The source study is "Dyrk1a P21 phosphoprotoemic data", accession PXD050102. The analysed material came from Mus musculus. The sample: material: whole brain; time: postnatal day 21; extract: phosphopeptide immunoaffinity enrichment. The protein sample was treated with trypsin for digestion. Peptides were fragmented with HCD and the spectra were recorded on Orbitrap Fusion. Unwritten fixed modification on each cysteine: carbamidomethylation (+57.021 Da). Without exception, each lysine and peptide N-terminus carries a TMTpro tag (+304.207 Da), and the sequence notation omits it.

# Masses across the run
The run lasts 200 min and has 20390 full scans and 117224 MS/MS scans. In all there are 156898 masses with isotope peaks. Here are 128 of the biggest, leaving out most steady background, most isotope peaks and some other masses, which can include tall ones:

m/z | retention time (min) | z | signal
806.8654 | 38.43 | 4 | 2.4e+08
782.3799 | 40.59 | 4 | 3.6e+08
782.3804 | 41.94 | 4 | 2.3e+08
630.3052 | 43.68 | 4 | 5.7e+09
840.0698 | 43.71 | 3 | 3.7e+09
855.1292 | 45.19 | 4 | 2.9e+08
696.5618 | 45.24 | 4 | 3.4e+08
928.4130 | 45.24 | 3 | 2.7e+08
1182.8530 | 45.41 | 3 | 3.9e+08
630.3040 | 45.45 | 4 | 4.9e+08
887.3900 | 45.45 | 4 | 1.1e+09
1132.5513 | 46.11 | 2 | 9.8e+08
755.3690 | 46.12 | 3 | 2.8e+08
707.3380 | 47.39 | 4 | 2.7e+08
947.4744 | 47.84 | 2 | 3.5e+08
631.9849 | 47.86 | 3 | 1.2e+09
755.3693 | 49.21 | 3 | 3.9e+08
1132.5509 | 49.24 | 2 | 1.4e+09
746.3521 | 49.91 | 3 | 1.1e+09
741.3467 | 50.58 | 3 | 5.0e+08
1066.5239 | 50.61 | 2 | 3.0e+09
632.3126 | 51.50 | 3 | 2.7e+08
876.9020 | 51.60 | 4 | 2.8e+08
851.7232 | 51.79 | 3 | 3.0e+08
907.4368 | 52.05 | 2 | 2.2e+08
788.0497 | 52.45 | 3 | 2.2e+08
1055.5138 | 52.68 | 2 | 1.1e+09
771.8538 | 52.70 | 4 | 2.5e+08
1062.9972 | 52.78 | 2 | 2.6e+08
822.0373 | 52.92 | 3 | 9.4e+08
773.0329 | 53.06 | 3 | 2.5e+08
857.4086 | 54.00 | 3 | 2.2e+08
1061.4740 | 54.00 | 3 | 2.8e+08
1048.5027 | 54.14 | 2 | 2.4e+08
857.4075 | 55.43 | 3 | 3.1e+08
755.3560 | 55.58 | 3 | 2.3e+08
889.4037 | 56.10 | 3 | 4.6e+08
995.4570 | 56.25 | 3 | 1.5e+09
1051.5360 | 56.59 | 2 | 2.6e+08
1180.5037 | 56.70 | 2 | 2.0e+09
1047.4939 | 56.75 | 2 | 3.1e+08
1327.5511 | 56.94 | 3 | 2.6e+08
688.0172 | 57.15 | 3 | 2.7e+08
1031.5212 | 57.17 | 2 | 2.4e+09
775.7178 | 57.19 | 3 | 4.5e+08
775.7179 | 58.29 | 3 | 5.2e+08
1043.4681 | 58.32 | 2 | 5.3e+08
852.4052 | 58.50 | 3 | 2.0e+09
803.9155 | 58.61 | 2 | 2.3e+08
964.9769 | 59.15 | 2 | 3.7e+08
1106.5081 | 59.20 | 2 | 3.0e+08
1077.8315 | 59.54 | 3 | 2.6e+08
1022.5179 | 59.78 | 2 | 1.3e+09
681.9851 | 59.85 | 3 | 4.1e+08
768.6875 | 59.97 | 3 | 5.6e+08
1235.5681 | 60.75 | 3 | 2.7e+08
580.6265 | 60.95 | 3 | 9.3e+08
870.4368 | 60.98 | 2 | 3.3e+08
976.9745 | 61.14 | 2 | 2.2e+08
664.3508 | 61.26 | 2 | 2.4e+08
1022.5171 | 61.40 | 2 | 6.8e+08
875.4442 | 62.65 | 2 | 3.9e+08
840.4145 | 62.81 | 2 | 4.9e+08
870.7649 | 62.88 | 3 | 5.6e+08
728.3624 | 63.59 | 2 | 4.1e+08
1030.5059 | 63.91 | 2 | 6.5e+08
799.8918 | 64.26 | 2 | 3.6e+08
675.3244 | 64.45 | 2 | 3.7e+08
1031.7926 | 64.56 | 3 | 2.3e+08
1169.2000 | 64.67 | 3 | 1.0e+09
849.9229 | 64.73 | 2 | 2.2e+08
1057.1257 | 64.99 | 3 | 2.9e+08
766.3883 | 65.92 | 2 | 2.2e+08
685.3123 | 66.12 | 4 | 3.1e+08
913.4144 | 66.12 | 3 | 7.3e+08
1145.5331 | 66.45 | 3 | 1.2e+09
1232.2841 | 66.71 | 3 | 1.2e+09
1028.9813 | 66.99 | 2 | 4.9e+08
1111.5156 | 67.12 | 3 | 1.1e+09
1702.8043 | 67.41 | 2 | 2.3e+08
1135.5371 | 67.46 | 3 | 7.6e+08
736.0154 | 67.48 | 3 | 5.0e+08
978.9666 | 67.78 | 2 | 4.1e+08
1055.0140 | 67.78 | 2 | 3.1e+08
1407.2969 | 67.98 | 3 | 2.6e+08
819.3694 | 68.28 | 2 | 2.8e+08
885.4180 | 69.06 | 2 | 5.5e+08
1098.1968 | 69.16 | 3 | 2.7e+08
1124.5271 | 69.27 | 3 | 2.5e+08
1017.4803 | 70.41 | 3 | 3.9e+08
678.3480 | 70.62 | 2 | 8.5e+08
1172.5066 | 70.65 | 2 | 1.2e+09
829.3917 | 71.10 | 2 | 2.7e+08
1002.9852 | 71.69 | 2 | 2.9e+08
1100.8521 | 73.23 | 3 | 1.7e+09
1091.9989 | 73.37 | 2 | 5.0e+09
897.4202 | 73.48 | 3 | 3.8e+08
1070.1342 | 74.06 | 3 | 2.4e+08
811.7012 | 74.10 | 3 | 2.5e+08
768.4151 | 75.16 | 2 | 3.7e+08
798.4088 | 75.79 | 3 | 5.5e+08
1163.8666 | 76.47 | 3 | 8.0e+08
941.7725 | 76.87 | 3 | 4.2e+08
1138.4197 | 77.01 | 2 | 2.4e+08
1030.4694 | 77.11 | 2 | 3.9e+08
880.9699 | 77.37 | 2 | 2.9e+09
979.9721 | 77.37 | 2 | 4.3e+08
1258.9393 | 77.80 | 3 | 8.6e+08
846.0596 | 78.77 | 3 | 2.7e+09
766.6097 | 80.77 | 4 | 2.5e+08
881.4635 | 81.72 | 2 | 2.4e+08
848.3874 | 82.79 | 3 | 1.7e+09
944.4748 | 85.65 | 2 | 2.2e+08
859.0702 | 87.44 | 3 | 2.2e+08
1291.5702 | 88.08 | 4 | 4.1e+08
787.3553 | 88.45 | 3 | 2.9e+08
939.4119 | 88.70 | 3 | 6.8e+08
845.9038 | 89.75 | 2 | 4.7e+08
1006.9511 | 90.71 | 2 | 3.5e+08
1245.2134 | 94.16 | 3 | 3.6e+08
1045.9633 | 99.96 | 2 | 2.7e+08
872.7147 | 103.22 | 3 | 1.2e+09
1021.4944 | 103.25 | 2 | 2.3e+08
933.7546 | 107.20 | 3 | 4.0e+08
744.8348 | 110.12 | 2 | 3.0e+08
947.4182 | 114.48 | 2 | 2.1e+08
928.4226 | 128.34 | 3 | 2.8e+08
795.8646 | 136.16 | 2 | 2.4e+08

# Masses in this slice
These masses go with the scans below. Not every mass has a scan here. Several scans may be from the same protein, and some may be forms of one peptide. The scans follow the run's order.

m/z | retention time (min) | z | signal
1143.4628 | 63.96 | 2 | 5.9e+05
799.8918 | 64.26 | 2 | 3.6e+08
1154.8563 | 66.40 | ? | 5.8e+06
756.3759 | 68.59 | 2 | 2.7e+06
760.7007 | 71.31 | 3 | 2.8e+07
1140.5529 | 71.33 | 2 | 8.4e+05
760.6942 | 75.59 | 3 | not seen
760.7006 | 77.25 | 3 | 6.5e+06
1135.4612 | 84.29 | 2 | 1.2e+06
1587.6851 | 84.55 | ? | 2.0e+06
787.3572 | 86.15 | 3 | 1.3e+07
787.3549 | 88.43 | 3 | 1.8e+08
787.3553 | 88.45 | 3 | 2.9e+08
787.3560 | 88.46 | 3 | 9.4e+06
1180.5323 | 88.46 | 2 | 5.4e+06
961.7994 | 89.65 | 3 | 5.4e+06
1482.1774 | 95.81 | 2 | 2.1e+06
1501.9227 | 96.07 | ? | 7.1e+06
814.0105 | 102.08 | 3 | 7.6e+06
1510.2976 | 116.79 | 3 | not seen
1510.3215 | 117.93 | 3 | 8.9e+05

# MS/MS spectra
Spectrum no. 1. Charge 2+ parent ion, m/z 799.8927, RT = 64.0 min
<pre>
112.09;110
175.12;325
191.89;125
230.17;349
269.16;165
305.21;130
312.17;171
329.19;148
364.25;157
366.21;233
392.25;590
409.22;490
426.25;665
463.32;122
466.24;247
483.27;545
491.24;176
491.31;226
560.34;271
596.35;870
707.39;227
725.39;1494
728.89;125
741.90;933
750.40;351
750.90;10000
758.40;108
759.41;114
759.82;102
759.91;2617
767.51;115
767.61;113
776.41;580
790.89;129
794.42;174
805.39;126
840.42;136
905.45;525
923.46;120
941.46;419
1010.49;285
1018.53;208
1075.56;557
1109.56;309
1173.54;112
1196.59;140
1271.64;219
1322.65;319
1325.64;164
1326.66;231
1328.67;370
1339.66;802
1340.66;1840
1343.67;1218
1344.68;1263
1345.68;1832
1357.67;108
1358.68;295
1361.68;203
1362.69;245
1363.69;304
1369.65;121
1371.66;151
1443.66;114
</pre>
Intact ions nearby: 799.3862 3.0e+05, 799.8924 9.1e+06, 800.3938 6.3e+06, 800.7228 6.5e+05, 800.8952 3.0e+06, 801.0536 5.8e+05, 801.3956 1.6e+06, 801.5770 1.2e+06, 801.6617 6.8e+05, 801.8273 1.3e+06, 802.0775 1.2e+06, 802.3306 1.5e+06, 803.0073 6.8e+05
Potential peptides:
1) SVS[+79.9663]TDELGPPGR, 98%
From: Phospholipid phosphatase-related protein type 3 (Plppr3, Q7TPB0)
Ion assignments:
750.90  precursor-H3PO4++
725.39  y7
596.35  y6
426.25  y4
392.25  b1
776.41  b5-H3PO4
1075.56  b8-H3PO4
483.27  y5
905.45  b6-H3PO4
409.22  y4-NH3
941.46  y9
175.12  y1
1109.56  y11-H3PO4
1010.49  y10-H3PO4
560.34  b3-H3PO4
466.24  y5-NH3
707.39  y7-H2O
491.31  b2
1018.53  b7-H3PO4
312.17  y3-NH3
364.25  a1
329.19  y3
840.42  y8
305.21  cleaved tag
790.89  precursor-H2O++
463.32  a2
923.46  y9-H2O
1173.54  b8
112.09  immonium R-NH3

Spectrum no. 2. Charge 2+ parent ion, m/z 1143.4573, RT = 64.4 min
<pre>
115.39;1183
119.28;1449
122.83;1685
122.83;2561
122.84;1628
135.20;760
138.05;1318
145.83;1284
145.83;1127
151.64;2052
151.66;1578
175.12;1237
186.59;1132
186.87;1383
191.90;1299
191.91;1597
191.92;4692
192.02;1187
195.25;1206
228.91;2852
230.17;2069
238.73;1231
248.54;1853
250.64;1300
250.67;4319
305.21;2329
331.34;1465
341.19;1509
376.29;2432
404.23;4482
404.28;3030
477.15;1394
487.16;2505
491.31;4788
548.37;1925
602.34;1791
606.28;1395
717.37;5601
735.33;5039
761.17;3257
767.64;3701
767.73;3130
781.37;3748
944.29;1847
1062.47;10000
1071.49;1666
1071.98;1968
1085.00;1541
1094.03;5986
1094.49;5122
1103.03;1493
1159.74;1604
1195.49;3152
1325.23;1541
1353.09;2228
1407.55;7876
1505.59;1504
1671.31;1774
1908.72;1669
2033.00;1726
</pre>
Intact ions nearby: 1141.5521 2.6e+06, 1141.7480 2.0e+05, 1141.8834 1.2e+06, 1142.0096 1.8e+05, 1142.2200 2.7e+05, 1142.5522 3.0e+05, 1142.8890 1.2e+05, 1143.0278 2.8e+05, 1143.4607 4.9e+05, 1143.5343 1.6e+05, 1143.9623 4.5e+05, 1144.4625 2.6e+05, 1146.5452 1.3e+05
Potential peptides:
1) VM[+15.9949]DDPDFES[+79.9663]DESDTQR, 90%
From: Rab-like protein 6 (Rabl6, Q5U3K5)
Ion assignments:
717.37  b4-CH4SO
735.33  y6
404.23  y3
781.37  b4
1195.49  y10-H3PO4
404.28  b1
376.29  a1
305.21  cleaved tag
602.34  b3-CH4SO
606.28  y5
175.12  y1

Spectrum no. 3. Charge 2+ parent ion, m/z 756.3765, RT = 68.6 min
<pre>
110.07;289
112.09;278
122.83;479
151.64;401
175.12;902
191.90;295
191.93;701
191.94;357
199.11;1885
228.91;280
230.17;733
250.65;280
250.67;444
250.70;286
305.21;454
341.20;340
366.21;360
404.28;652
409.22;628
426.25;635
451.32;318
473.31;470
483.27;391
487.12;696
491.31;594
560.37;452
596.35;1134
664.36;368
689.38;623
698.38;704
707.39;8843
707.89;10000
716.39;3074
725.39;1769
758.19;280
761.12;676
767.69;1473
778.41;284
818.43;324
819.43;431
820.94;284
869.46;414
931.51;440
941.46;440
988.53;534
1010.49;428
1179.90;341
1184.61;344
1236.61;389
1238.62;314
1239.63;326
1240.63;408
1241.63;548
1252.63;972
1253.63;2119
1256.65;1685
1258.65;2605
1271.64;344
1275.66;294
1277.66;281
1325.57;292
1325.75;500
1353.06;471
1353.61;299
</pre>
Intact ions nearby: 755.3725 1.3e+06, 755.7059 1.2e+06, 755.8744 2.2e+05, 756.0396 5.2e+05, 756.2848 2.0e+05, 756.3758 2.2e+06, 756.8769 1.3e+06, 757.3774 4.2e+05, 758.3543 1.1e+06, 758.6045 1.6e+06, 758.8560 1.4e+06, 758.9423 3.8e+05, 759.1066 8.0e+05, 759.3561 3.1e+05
Relative to scan 1, the neutral mass is about 87.03 Da lighter. Recurring here: scan 1's y1, y4, y5, y6, y7 and y9. Shifted by that mass: scan 1's b2 to 404.28 (b1 here).
Potential peptides:
1) VS[+79.9663]TDELGPPGR, 95%
From: Phospholipid phosphatase-related protein type 3 (Plppr3, Q7TPB0)
Ion assignments:
707.89  precursor-H3PO4++ M+1
707.39  precursor-H3PO4++
725.39  y7
596.35  y6
175.12  y1
404.28  b1
426.25  y4
409.22  y4-NH3
689.38  b4-H3PO4
988.53  b7-H3PO4
473.31  b2-H3PO4
305.21  cleaved tag
941.46  y9
931.51  b6-H3PO4
1010.49  y10-H3PO4
483.27  y5
818.43  b5-H3PO4
112.09  immonium R-NH3

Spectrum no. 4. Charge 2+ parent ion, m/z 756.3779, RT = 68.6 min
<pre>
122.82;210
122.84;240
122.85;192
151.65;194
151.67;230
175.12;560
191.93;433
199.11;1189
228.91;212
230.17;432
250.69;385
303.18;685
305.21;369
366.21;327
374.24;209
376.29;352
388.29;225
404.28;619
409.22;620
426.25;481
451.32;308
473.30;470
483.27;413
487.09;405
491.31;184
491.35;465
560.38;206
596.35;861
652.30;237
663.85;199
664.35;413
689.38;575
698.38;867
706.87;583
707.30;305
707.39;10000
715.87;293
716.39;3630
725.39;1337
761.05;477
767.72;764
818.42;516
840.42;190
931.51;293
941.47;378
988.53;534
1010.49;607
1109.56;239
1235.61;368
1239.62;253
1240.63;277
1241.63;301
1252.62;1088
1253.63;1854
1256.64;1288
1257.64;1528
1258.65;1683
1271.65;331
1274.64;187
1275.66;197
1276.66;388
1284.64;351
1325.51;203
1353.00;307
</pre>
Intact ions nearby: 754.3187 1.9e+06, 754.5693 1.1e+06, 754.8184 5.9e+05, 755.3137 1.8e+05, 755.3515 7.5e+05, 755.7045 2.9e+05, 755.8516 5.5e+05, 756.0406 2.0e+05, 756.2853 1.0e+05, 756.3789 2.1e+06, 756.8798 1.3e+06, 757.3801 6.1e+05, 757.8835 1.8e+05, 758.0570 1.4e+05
Same precursor as scan 3 and at about the same time. Shared peaks include scan 3's b1, y1, y4, y5, y6, y7 and y9.
Potential peptides:
1) VS[+79.9663]TDELGPPGR, 95%
2) VST[+79.9663]DELGPPGR, 5%
Same sequence; the site is what is uncertain.
From: Phospholipid phosphatase-related protein type 3 (Plppr3, Q7TPB0)
Ion assignments, taking the likeliest candidate:
707.39  precursor-H3PO4++
725.39  y7
596.35  y6
409.22  y4-NH3
404.28  b1
1010.49  y10-H3PO4
689.38  b4-H3PO4
175.12  y1
988.53  b7-H3PO4
818.42  b5-H3PO4
426.25  y4
473.30  b2-H3PO4
483.27  y5
941.47  y9
305.21  cleaved tag
376.29  a1
931.51  b6-H3PO4
840.42  y8

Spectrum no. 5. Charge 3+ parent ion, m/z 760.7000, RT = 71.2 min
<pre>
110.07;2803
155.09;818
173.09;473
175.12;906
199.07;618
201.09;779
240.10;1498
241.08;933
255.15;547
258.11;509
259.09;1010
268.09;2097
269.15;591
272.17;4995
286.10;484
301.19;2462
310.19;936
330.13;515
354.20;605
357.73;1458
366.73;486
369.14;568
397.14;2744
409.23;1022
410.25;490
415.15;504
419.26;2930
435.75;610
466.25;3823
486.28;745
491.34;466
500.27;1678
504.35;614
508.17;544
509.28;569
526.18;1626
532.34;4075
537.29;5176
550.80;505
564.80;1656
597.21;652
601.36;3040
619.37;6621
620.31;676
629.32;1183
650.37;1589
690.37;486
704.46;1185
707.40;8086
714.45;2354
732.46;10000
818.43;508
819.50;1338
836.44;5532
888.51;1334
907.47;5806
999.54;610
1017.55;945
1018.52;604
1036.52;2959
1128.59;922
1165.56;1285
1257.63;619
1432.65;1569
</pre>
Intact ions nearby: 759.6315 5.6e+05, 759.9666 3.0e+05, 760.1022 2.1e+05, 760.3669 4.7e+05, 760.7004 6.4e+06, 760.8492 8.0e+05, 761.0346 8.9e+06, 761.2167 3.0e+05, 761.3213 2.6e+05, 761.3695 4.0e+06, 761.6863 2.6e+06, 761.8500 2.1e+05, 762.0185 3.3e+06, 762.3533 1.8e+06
Potential peptides:
1) NISLSS[+79.9663]EEEAEGLAGHPR, 99%
From: Rab-like protein 6 (Rabl6, Q5U3K5)
Ion assignments:
732.46  b4
707.40  y7
619.37  b3
907.47  y9
836.44  y8
537.29  y5
272.17  y2
532.34  b2
466.25  y4
601.36  b3-H2O
1036.52  y10
419.26  b1
110.07  immonium H
714.45  b4-H2O
650.37  y6
240.10  internal AEG-H2O
819.50  b5
888.51  b6-H3PO4
1165.56  y11
704.46  a4
409.23  y3
259.09  internal EE
1017.55  b7-H3PO4
241.08  internal EE-H2O
175.12  y1
201.09  internal EA
504.35  a2
354.20  y7++
269.15  y5++
255.15  y2-NH3
330.13  internal EEA
258.11  internal AEG
818.43  y8-H2O
690.37  y7-NH3
173.09  internal EA-CO

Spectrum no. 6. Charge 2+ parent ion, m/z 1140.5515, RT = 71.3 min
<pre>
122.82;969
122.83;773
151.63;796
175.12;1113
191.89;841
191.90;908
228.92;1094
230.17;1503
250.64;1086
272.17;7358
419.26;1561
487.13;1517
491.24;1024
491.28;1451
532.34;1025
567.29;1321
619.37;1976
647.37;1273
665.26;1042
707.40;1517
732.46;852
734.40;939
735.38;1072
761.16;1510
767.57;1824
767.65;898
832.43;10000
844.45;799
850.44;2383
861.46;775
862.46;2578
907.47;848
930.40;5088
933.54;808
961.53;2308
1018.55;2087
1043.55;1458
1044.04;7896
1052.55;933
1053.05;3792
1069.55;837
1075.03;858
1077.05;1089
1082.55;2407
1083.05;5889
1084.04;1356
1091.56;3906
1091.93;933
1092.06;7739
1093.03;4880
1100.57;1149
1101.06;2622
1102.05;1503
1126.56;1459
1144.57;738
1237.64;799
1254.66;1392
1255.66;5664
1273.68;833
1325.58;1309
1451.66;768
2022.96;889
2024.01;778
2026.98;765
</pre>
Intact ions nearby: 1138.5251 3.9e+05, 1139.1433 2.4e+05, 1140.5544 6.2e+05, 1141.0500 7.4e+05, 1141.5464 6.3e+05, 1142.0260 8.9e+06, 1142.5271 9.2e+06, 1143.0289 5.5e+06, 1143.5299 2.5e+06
Same neutral mass as scan 5, at another charge and at about the same time. A modification may sit on another residue here, which would move the fragments between the two sites. Recurring here: that scan's b1, b2, b3, b4, y1, y2, y7 and y9.
Potential peptides:
1) NISLS[+79.9663]SEEEAEGLAGHPR, 60%
2) NISLSS[+79.9663]EEEAEGLAGHPR, 30%
Same sequence; the site is what is uncertain.
From: Rab-like protein 6 (Rabl6, Q5U3K5)
Ion assignments, taking the likeliest candidate:
1092.06  precursor-H3PO4++ M+1
272.17  y2
1091.56  precursor-H3PO4++
619.37  b3
419.26  b1
707.40  y7
175.12  y1
532.34  b2
732.46  b4
907.47  y9

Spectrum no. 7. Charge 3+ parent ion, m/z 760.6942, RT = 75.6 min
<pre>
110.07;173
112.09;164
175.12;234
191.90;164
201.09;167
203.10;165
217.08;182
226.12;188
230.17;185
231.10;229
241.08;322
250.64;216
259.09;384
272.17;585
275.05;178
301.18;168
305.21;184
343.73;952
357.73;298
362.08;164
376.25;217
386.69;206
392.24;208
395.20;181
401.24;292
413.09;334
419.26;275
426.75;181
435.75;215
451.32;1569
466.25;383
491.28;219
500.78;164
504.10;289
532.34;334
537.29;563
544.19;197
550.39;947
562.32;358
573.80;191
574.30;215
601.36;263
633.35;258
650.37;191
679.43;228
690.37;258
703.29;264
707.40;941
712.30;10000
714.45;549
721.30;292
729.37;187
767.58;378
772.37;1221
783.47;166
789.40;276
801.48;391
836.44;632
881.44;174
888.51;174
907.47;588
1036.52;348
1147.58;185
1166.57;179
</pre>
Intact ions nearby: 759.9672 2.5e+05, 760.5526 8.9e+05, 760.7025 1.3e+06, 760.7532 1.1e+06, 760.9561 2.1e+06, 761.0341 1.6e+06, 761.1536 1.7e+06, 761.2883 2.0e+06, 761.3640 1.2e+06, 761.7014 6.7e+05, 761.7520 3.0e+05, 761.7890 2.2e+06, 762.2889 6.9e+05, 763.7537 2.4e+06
The same precursor as scan 5, but 4 min later. A modification may sit on another residue here, which would move the fragments between the two sites. Recurring here: scan 5's y2, y4, y5, y6, y7, y8, y9 and y10.
Potential peptides:
1) NIS[+79.9663]LSSEEEAEGLAGHPR, 90%
From: Rab-like protein 6 (Rabl6, Q5U3K5)
Ion assignments:
707.40  y7
836.44  y8
907.47  y9
272.17  y2
537.29  y5
714.45  b4-H3PO4
801.48  b5-H3PO4
466.25  y4
1036.52  y10
532.34  b2
419.26  b1
601.36  b3-H3PO4
633.35  y6-NH3
690.37  y7-NH3
175.12  y1
650.37  y6
305.21  cleaved tag
888.51  b6-H3PO4
881.44  b5-H2O
110.07  immonium H
112.09  immonium R-NH3

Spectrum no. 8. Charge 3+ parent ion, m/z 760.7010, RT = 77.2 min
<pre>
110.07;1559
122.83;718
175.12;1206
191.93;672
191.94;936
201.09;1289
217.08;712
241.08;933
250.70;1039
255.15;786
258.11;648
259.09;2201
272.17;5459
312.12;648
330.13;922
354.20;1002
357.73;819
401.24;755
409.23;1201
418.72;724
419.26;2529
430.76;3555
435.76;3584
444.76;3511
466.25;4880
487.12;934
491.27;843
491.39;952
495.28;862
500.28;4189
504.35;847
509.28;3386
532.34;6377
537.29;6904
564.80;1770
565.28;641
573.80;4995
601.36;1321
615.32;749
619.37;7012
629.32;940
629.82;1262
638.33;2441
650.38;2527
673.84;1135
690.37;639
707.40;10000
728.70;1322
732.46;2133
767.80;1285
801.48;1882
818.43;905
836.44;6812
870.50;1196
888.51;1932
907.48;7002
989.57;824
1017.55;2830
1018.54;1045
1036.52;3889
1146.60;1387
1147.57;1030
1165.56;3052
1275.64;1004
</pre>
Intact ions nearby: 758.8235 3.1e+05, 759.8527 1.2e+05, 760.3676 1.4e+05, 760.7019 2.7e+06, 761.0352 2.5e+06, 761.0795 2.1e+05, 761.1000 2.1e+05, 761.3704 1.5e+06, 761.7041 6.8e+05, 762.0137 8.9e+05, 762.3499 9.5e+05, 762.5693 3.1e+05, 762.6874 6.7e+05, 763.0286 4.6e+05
The same precursor as scan 5, but 6 min later. A modification may sit on another residue here, which would move the fragments between the two sites. Recurring here: scan 5's y5, y6, y7, y7++, y8, y9, y10 and y11.
Potential peptides:
1) NISLS[+79.9663]SEEEAEGLAGHPR, 80%
2) NISLSS[+79.9663]EEEAEGLAGHPR, 15%
Same sequence; the site is what is uncertain.
From: Rab-like protein 6 (Rabl6, Q5U3K5)
Ion assignments, taking the likeliest candidate:
707.40  y7
619.37  b3
907.48  y9
537.29  y5
836.44  y8
532.34  b2
272.17  y2
466.25  y4
1036.52  y10
1165.56  y11
1017.55  b7-H3PO4
419.26  b1
650.38  y6
259.09  internal EE
732.46  b4
888.51  b6-H3PO4
801.48  b5-H3PO4
110.07  immonium H
1146.60  b8-H3PO4
601.36  b3-H2O
201.09  internal EA
175.12  y1
409.23  y3
1275.64  b9-H3PO4
354.20  y7++
241.08  internal EE-H2O
330.13  internal EEA
818.43  y8-H2O
504.35  a2
255.15  y2-NH3
418.72  y8++
217.08  internal SE
258.11  internal AEG
312.12  internal EEA-H2O
690.37  y7-NH3

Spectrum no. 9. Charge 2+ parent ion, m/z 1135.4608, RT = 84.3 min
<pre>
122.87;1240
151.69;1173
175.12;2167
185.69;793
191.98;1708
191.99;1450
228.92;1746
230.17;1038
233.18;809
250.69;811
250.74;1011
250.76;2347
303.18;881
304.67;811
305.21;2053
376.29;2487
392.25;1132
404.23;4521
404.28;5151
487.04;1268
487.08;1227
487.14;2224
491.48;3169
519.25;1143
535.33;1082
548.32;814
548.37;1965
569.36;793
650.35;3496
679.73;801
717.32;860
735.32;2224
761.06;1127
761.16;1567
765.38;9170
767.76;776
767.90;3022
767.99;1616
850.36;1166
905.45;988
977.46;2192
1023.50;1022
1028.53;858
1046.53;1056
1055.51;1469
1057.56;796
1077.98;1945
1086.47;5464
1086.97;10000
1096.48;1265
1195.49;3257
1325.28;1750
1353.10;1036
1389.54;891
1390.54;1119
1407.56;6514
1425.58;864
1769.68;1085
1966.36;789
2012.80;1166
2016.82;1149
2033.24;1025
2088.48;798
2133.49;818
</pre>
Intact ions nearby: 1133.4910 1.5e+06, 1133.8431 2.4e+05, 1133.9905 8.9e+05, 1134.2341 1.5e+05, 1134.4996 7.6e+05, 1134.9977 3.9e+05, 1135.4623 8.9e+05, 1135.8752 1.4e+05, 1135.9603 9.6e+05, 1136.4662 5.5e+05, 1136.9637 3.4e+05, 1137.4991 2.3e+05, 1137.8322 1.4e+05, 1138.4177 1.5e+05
Against scan 2, the neutral mass is about 15.99 Da lighter. Shared peaks include that scan's b1, y1, y3 and y6. Moved by the same mass: scan 2's b4 to 765.38.
Potential peptides:
1) VMDDPDFES[+79.9663]DESDTQR, 99%
From: Rab-like protein 6 (Rabl6, Q5U3K5)
Ion assignments:
1086.97  precursor-H3PO4++ M+1
765.38  b4
1407.56  y12-H3PO4
1086.47  precursor-H3PO4++
404.28  b1
404.23  y3
650.35  b3
1195.49  y10-H3PO4
376.29  a1
735.32  y6
977.46  b6
175.12  y1
305.21  cleaved tag
850.36  y7
519.25  y4
535.33  b2
303.18  y2
717.32  y6-H2O

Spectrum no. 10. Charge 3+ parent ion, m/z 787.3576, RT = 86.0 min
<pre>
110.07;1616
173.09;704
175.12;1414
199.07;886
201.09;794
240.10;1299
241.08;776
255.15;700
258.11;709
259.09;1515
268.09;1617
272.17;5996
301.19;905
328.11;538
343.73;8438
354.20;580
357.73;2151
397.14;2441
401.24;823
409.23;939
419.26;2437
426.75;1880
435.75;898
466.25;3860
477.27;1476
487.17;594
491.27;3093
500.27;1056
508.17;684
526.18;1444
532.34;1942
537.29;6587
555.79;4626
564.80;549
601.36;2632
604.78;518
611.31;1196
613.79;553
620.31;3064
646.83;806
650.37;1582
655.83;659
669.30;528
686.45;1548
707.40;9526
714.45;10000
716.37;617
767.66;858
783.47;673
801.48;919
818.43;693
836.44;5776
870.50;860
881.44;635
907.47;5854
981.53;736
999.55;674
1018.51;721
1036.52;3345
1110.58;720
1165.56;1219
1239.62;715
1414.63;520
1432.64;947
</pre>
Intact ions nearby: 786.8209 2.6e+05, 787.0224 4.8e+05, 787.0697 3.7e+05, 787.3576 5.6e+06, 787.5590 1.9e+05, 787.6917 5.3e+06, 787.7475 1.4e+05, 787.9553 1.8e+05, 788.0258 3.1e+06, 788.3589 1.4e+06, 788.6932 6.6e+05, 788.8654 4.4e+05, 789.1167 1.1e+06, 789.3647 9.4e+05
Against scan 5, the neutral mass is about 79.97 Da heavier. The peaks in common include scan 5's y5, y6, y7, y7++, y8, y9, y10 and y11.
Potential peptides:
1) NIS[+79.9663]LSS[+79.9663]EEEAEGLAGHPR, 95%
From: Rab-like protein 6 (Rabl6, Q5U3K5)
Ion assignments:
714.45  b4-H3PO4
707.40  y7
537.29  y5
272.17  y2
907.47  y9
836.44  y8
466.25  y4
1036.52  y10
601.36  b3-H3PO4
419.26  b1
532.34  b2
110.07  immonium H
650.37  y6
259.09  internal EE
175.12  y1
240.10  internal AEG-H2O
1165.56  y11
409.23  y3
801.48  b5-H3PO4
201.09  internal EA
241.08  internal EE-H2O
1018.51  y10-H2O
258.11  internal AEG
173.09  internal EA-CO
255.15  y2-NH3
818.43  y8-H2O
881.44  b5-H2O
354.20  y7++

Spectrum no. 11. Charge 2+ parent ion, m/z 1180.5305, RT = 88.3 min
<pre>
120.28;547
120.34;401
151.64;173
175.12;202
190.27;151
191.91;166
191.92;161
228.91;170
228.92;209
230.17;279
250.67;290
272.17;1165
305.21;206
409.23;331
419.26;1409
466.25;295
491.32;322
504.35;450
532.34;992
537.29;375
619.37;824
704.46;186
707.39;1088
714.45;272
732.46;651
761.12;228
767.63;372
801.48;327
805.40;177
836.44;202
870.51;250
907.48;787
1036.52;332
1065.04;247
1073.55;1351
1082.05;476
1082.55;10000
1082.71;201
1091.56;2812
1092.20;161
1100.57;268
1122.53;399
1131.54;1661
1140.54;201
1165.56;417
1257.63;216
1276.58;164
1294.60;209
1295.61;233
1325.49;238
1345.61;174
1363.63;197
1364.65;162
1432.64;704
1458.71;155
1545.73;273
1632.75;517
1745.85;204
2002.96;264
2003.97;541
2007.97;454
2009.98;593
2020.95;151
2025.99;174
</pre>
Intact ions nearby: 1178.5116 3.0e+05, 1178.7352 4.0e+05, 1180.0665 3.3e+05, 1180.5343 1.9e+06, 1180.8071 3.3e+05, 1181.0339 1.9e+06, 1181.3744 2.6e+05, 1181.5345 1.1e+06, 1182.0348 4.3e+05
The same neutral mass as scan 10, at another charge, but 2 min later. A modification may sit on another residue here, which would move the fragments between the two sites. Shared peaks include that scan's y3, y4, y5, y7, y8, y9, y10 and y11.
Potential peptides:
1) NISLS[+79.9663]S[+79.9663]EEEAEGLAGHPR, 99%
From: Rab-like protein 6 (Rabl6, Q5U3K5)
Ion assignments:
1131.54  precursor-H3PO4++
419.26  b1
272.17  y2
707.39  y7
532.34  b2
619.37  b3
907.48  y9
732.46  b4
504.35  a2
1165.56  y11
537.29  y5
1036.52  y10
409.23  y3
801.48  b5-H3PO4
466.25  y4
714.45  b4-H2O
1295.61  y12 M+1
1294.60  y12
305.21  cleaved tag
836.44  y8
175.12  y1
1363.63  y13-H3PO4
704.46  a4
1276.58  y12-H2O

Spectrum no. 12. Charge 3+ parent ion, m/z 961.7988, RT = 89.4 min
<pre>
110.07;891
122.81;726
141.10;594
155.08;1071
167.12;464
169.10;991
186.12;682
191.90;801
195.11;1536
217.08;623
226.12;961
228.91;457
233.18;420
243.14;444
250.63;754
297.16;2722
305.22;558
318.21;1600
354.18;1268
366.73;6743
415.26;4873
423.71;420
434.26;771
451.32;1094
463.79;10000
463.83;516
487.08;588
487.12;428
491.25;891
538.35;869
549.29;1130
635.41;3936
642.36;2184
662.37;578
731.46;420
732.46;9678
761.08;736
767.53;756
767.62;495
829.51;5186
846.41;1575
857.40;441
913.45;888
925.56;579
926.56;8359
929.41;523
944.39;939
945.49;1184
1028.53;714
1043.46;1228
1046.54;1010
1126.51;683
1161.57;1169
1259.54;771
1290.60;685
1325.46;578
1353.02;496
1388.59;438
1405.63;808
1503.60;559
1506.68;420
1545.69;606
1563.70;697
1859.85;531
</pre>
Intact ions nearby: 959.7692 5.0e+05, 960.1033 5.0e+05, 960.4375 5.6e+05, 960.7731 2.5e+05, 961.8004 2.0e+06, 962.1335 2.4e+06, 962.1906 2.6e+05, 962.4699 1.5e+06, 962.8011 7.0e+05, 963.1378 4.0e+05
Potential peptides:
1) EDLS[+79.9663]DVTDEDTGPAQPPPPSK, 99%
From: Rab-like protein 6 (Rabl6, Q5U3K5)
Ion assignments:
463.79  y6++
732.46  y4
926.56  y6
366.73  y4++
829.51  y5
415.26  y5++
635.41  y3
297.16  internal PAQ
318.21  y3++
846.41  b5-H3PO4
195.11  internal PP
354.18  internal GPAQ
1043.46  b6
945.49  b6-H3PO4
1161.57  b8-H3PO4
549.29  b2
451.32  y1
155.08  internal GP
1046.54  b7-H3PO4
169.10  internal PA
226.12  internal QP
944.39  b5
538.35  y2
1405.63  b10-H3PO4
434.26  b1
1259.54  b8
1563.70  b12-H3PO4
1290.60  b9-H3PO4
1126.51  b7-H2O
217.08  internal TD
141.10  internal PA-CO
662.37  b3
1503.60  b10
305.22  cleaved tag
1859.85  b15-H3PO4
167.12  internal PP-CO
1388.59  b9
1506.68  b11-H3PO4

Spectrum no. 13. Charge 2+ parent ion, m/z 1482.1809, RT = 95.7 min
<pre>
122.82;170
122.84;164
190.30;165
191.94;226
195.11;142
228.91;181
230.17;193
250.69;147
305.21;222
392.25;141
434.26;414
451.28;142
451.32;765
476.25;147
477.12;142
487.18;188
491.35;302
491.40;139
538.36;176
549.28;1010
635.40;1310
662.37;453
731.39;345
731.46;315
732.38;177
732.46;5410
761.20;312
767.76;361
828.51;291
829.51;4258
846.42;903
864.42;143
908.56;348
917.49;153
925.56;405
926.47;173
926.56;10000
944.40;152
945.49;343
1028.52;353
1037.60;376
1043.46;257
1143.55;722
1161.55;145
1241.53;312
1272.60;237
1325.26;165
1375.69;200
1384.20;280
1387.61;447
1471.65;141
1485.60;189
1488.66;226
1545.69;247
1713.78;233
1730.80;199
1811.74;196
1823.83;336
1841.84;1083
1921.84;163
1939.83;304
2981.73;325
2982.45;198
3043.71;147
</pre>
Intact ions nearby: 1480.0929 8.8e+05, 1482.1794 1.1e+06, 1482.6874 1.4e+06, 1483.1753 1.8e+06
Against scan 12, this peptide measures about 79.97 Da heavier. The peaks in common include scan 12's b5, b6, y1, y2, y3, y4, y5 and y6.
Potential peptides:
1) EDLS[+79.9663]DVTDEDT[+79.9663]GPAQPPPPSK, 65%
2) EDLS[+79.9663]DVT[+79.9663]DEDTGPAQPPPPSK, 35%
Same sequence; the site is what is uncertain.
From: Rab-like protein 6 (Rabl6, Q5U3K5)
Ion assignments, taking the likeliest candidate:
926.56  y6
732.46  y4
829.51  y5
635.40  y3
549.28  b2
846.42  b5-H3PO4
451.32  y1
662.37  b3
434.26  b1
1037.60  y7-NH3
908.56  y6-H2O
731.39  b4-H3PO4
945.49  b6-H3PO4
1241.53  b8-H2O
1939.83  b15-H3PO4
1043.46  b6
305.21  cleaved tag
1811.74  b14-H3PO4
1485.60  b10-H2O
538.36  y2
944.40  b5
476.25  internal PPPPS
1161.55  b8-H3PO4
195.11  internal PP

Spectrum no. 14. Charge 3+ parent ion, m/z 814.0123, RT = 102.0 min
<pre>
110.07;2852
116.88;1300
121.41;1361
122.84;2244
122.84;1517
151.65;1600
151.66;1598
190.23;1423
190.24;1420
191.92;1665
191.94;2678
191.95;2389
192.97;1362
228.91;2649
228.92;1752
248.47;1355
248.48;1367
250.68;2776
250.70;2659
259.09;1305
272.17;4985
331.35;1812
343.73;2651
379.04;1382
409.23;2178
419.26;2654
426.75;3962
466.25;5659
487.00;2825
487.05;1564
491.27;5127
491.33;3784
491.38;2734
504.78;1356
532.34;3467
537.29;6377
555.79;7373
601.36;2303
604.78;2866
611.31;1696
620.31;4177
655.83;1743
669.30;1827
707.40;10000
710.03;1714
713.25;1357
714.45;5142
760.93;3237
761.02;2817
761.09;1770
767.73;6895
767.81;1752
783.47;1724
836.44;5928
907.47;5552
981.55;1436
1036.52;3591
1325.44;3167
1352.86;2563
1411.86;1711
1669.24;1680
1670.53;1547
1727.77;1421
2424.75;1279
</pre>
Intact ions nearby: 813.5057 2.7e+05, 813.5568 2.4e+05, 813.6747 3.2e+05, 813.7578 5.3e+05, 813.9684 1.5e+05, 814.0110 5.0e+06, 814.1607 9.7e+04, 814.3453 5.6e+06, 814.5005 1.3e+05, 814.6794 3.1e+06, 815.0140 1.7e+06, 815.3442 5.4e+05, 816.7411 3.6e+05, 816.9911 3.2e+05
Against scan 10, the neutral mass is about 79.96 Da heavier. Shared peaks include that scan's y2, y3, y4, y5, y7, y8, y9 and y10.
Potential peptides:
1) NIS[+79.9663]LS[+79.9663]S[+79.9663]EEEAEGLAGHPR, 98%
From: Rab-like protein 6 (Rabl6, Q5U3K5)
Ion assignments:
707.40  y7
537.29  y5
836.44  y8
466.25  y4
907.47  y9
714.45  b4-H3PO4
272.17  y2
1036.52  y10
532.34  b2
110.07  immonium H
419.26  b1
601.36  b3-H3PO4
409.23  y3

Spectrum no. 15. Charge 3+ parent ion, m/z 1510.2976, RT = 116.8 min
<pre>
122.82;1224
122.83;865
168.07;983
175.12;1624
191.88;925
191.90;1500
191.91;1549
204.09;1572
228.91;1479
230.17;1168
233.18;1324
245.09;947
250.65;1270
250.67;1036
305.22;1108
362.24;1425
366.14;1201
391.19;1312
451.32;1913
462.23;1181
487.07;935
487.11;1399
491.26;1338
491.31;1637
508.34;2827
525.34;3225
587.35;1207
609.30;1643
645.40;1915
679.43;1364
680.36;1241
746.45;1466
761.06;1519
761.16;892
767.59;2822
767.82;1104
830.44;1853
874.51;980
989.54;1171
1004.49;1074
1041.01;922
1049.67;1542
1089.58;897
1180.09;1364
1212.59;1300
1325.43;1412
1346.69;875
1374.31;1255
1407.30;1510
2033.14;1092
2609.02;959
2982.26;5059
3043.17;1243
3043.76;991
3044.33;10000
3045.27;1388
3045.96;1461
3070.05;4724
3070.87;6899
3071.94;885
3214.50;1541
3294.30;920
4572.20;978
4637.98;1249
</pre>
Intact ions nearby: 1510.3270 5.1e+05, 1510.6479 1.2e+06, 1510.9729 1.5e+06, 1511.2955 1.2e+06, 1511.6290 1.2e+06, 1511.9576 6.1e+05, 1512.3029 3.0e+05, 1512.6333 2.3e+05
Potential peptides:
1) GPQQDS[+79.9663]DS[+79.9663]DDGEALGGNPM[+15.9949]VAGFQDDVDIEDQTHGK, 90%
From: Rab-like protein 6 (Rabl6, Q5U3K5)
Ion assignments:
508.34  y2
645.40  y3
451.32  y1
830.44  b5
746.45  y4
362.24  b1
587.35  b3
989.54  y6
305.22  cleaved tag
1004.49  y15++
874.51  y5
1346.69  y9

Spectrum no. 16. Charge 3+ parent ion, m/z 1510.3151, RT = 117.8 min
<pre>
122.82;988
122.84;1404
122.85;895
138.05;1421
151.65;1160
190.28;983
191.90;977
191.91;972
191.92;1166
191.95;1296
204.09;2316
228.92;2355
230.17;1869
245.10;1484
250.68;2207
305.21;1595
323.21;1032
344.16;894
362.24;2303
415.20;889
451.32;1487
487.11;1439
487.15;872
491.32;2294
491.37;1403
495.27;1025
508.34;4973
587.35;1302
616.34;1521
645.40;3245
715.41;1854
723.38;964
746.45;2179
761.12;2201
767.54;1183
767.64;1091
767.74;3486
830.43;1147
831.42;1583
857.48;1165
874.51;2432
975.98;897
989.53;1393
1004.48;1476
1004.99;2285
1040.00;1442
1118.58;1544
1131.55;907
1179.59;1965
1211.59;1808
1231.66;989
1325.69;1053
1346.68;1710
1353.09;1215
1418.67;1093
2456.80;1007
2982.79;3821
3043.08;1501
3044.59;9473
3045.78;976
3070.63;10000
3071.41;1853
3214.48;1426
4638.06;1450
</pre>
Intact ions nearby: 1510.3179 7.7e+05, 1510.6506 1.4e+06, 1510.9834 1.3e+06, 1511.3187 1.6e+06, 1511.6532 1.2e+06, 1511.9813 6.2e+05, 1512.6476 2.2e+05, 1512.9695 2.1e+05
The same precursor as scan 15. Shared peaks include scan 15's y1, y2, y3, y4, y5, y6, y9 and y15++.
Potential peptides:
1) GPQQDS[+79.9663]DS[+79.9663]DDGEALGGNPM[+15.9949]VAGFQDDVDIEDQTHGK, 99%
From: Rab-like protein 6 (Rabl6, Q5U3K5)
Ion assignments:
508.34  y2
645.40  y3
874.51  y5
362.24  b1
491.32  y2-NH3
1004.99  y15++ M+1
746.45  y4
1179.59  y19-CH4SO++
715.41  b4
1211.59  y19++
1346.68  y9
305.21  cleaved tag
1118.58  y7
616.34  y8++
451.32  y1
1004.48  y15++
1040.00  y16++
989.53  y6
587.35  b3
857.48  y5-NH3
830.43  b5
323.21  y3++
495.27  y6++
1231.66  y8
723.38  y10++
975.98  y14++
344.16  internal PM[+15.9949]V
415.20  internal PM[+15.9949]VA

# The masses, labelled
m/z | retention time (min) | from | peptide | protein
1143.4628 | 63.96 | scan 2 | VM[+15.9949]DDPDFES[+79.9663]DESDTQR | Rabl6
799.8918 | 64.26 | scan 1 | SVS[+79.9663]TDELGPPGR | Plppr3
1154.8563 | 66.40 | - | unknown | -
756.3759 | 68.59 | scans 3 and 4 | VS[+79.9663]TDELGPPGR | Plppr3
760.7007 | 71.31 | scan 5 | NISLSS[+79.9663]EEEAEGLAGHPR | Rabl6
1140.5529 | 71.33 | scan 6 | NISLS[+79.9663]SEEEAEGLAGHPR (site uncertain) | Rabl6
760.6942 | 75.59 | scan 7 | NIS[+79.9663]LSSEEEAEGLAGHPR | Rabl6
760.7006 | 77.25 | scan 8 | NISLS[+79.9663]SEEEAEGLAGHPR (site uncertain) | Rabl6
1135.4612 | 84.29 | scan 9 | VMDDPDFES[+79.9663]DESDTQR | Rabl6
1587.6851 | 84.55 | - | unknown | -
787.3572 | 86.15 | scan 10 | NIS[+79.9663]LSS[+79.9663]EEEAEGLAGHPR | Rabl6
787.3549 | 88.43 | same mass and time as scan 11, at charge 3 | NISLS[+79.9663]S[+79.9663]EEEAEGLAGHPR | Rabl6
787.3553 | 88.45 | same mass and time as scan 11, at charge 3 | NISLS[+79.9663]S[+79.9663]EEEAEGLAGHPR | Rabl6
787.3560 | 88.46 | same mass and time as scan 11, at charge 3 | NISLS[+79.9663]S[+79.9663]EEEAEGLAGHPR | Rabl6
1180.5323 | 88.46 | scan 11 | NISLS[+79.9663]S[+79.9663]EEEAEGLAGHPR | Rabl6
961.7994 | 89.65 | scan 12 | EDLS[+79.9663]DVTDEDTGPAQPPPPSK | Rabl6
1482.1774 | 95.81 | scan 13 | EDLS[+79.9663]DVTDEDT[+79.9663]GPAQPPPPSK (site uncertain) | Rabl6
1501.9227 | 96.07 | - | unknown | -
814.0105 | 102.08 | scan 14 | NIS[+79.9663]LS[+79.9663]S[+79.9663]EEEAEGLAGHPR | Rabl6
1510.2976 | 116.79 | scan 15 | GPQQDS[+79.9663]DS[+79.9663]DDGEALGGNPM[+15.9949]VAGFQDDVDIEDQTHGK | Rabl6
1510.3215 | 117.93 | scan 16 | GPQQDS[+79.9663]DS[+79.9663]DDGEALGGNPM[+15.9949]VAGFQDDVDIEDQTHGK | Rabl6

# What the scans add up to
- Scans 1, 3 and 4: 2 peptides of Phospholipid phosphatase-related protein type 3 (Plppr3, Q7TPB0). These scans cover residues 318-329 of its 716 residues.
- Scans 2, 5, 6, 7, 8, 9, 10, 11, 12, 13, 14, 15 and 16: 4 peptides of Rab-like protein 6 (Rabl6, Q5U3K5). These scans cover residues 431-466, 478-495, 567-582 and 591-611 of its 725 residues.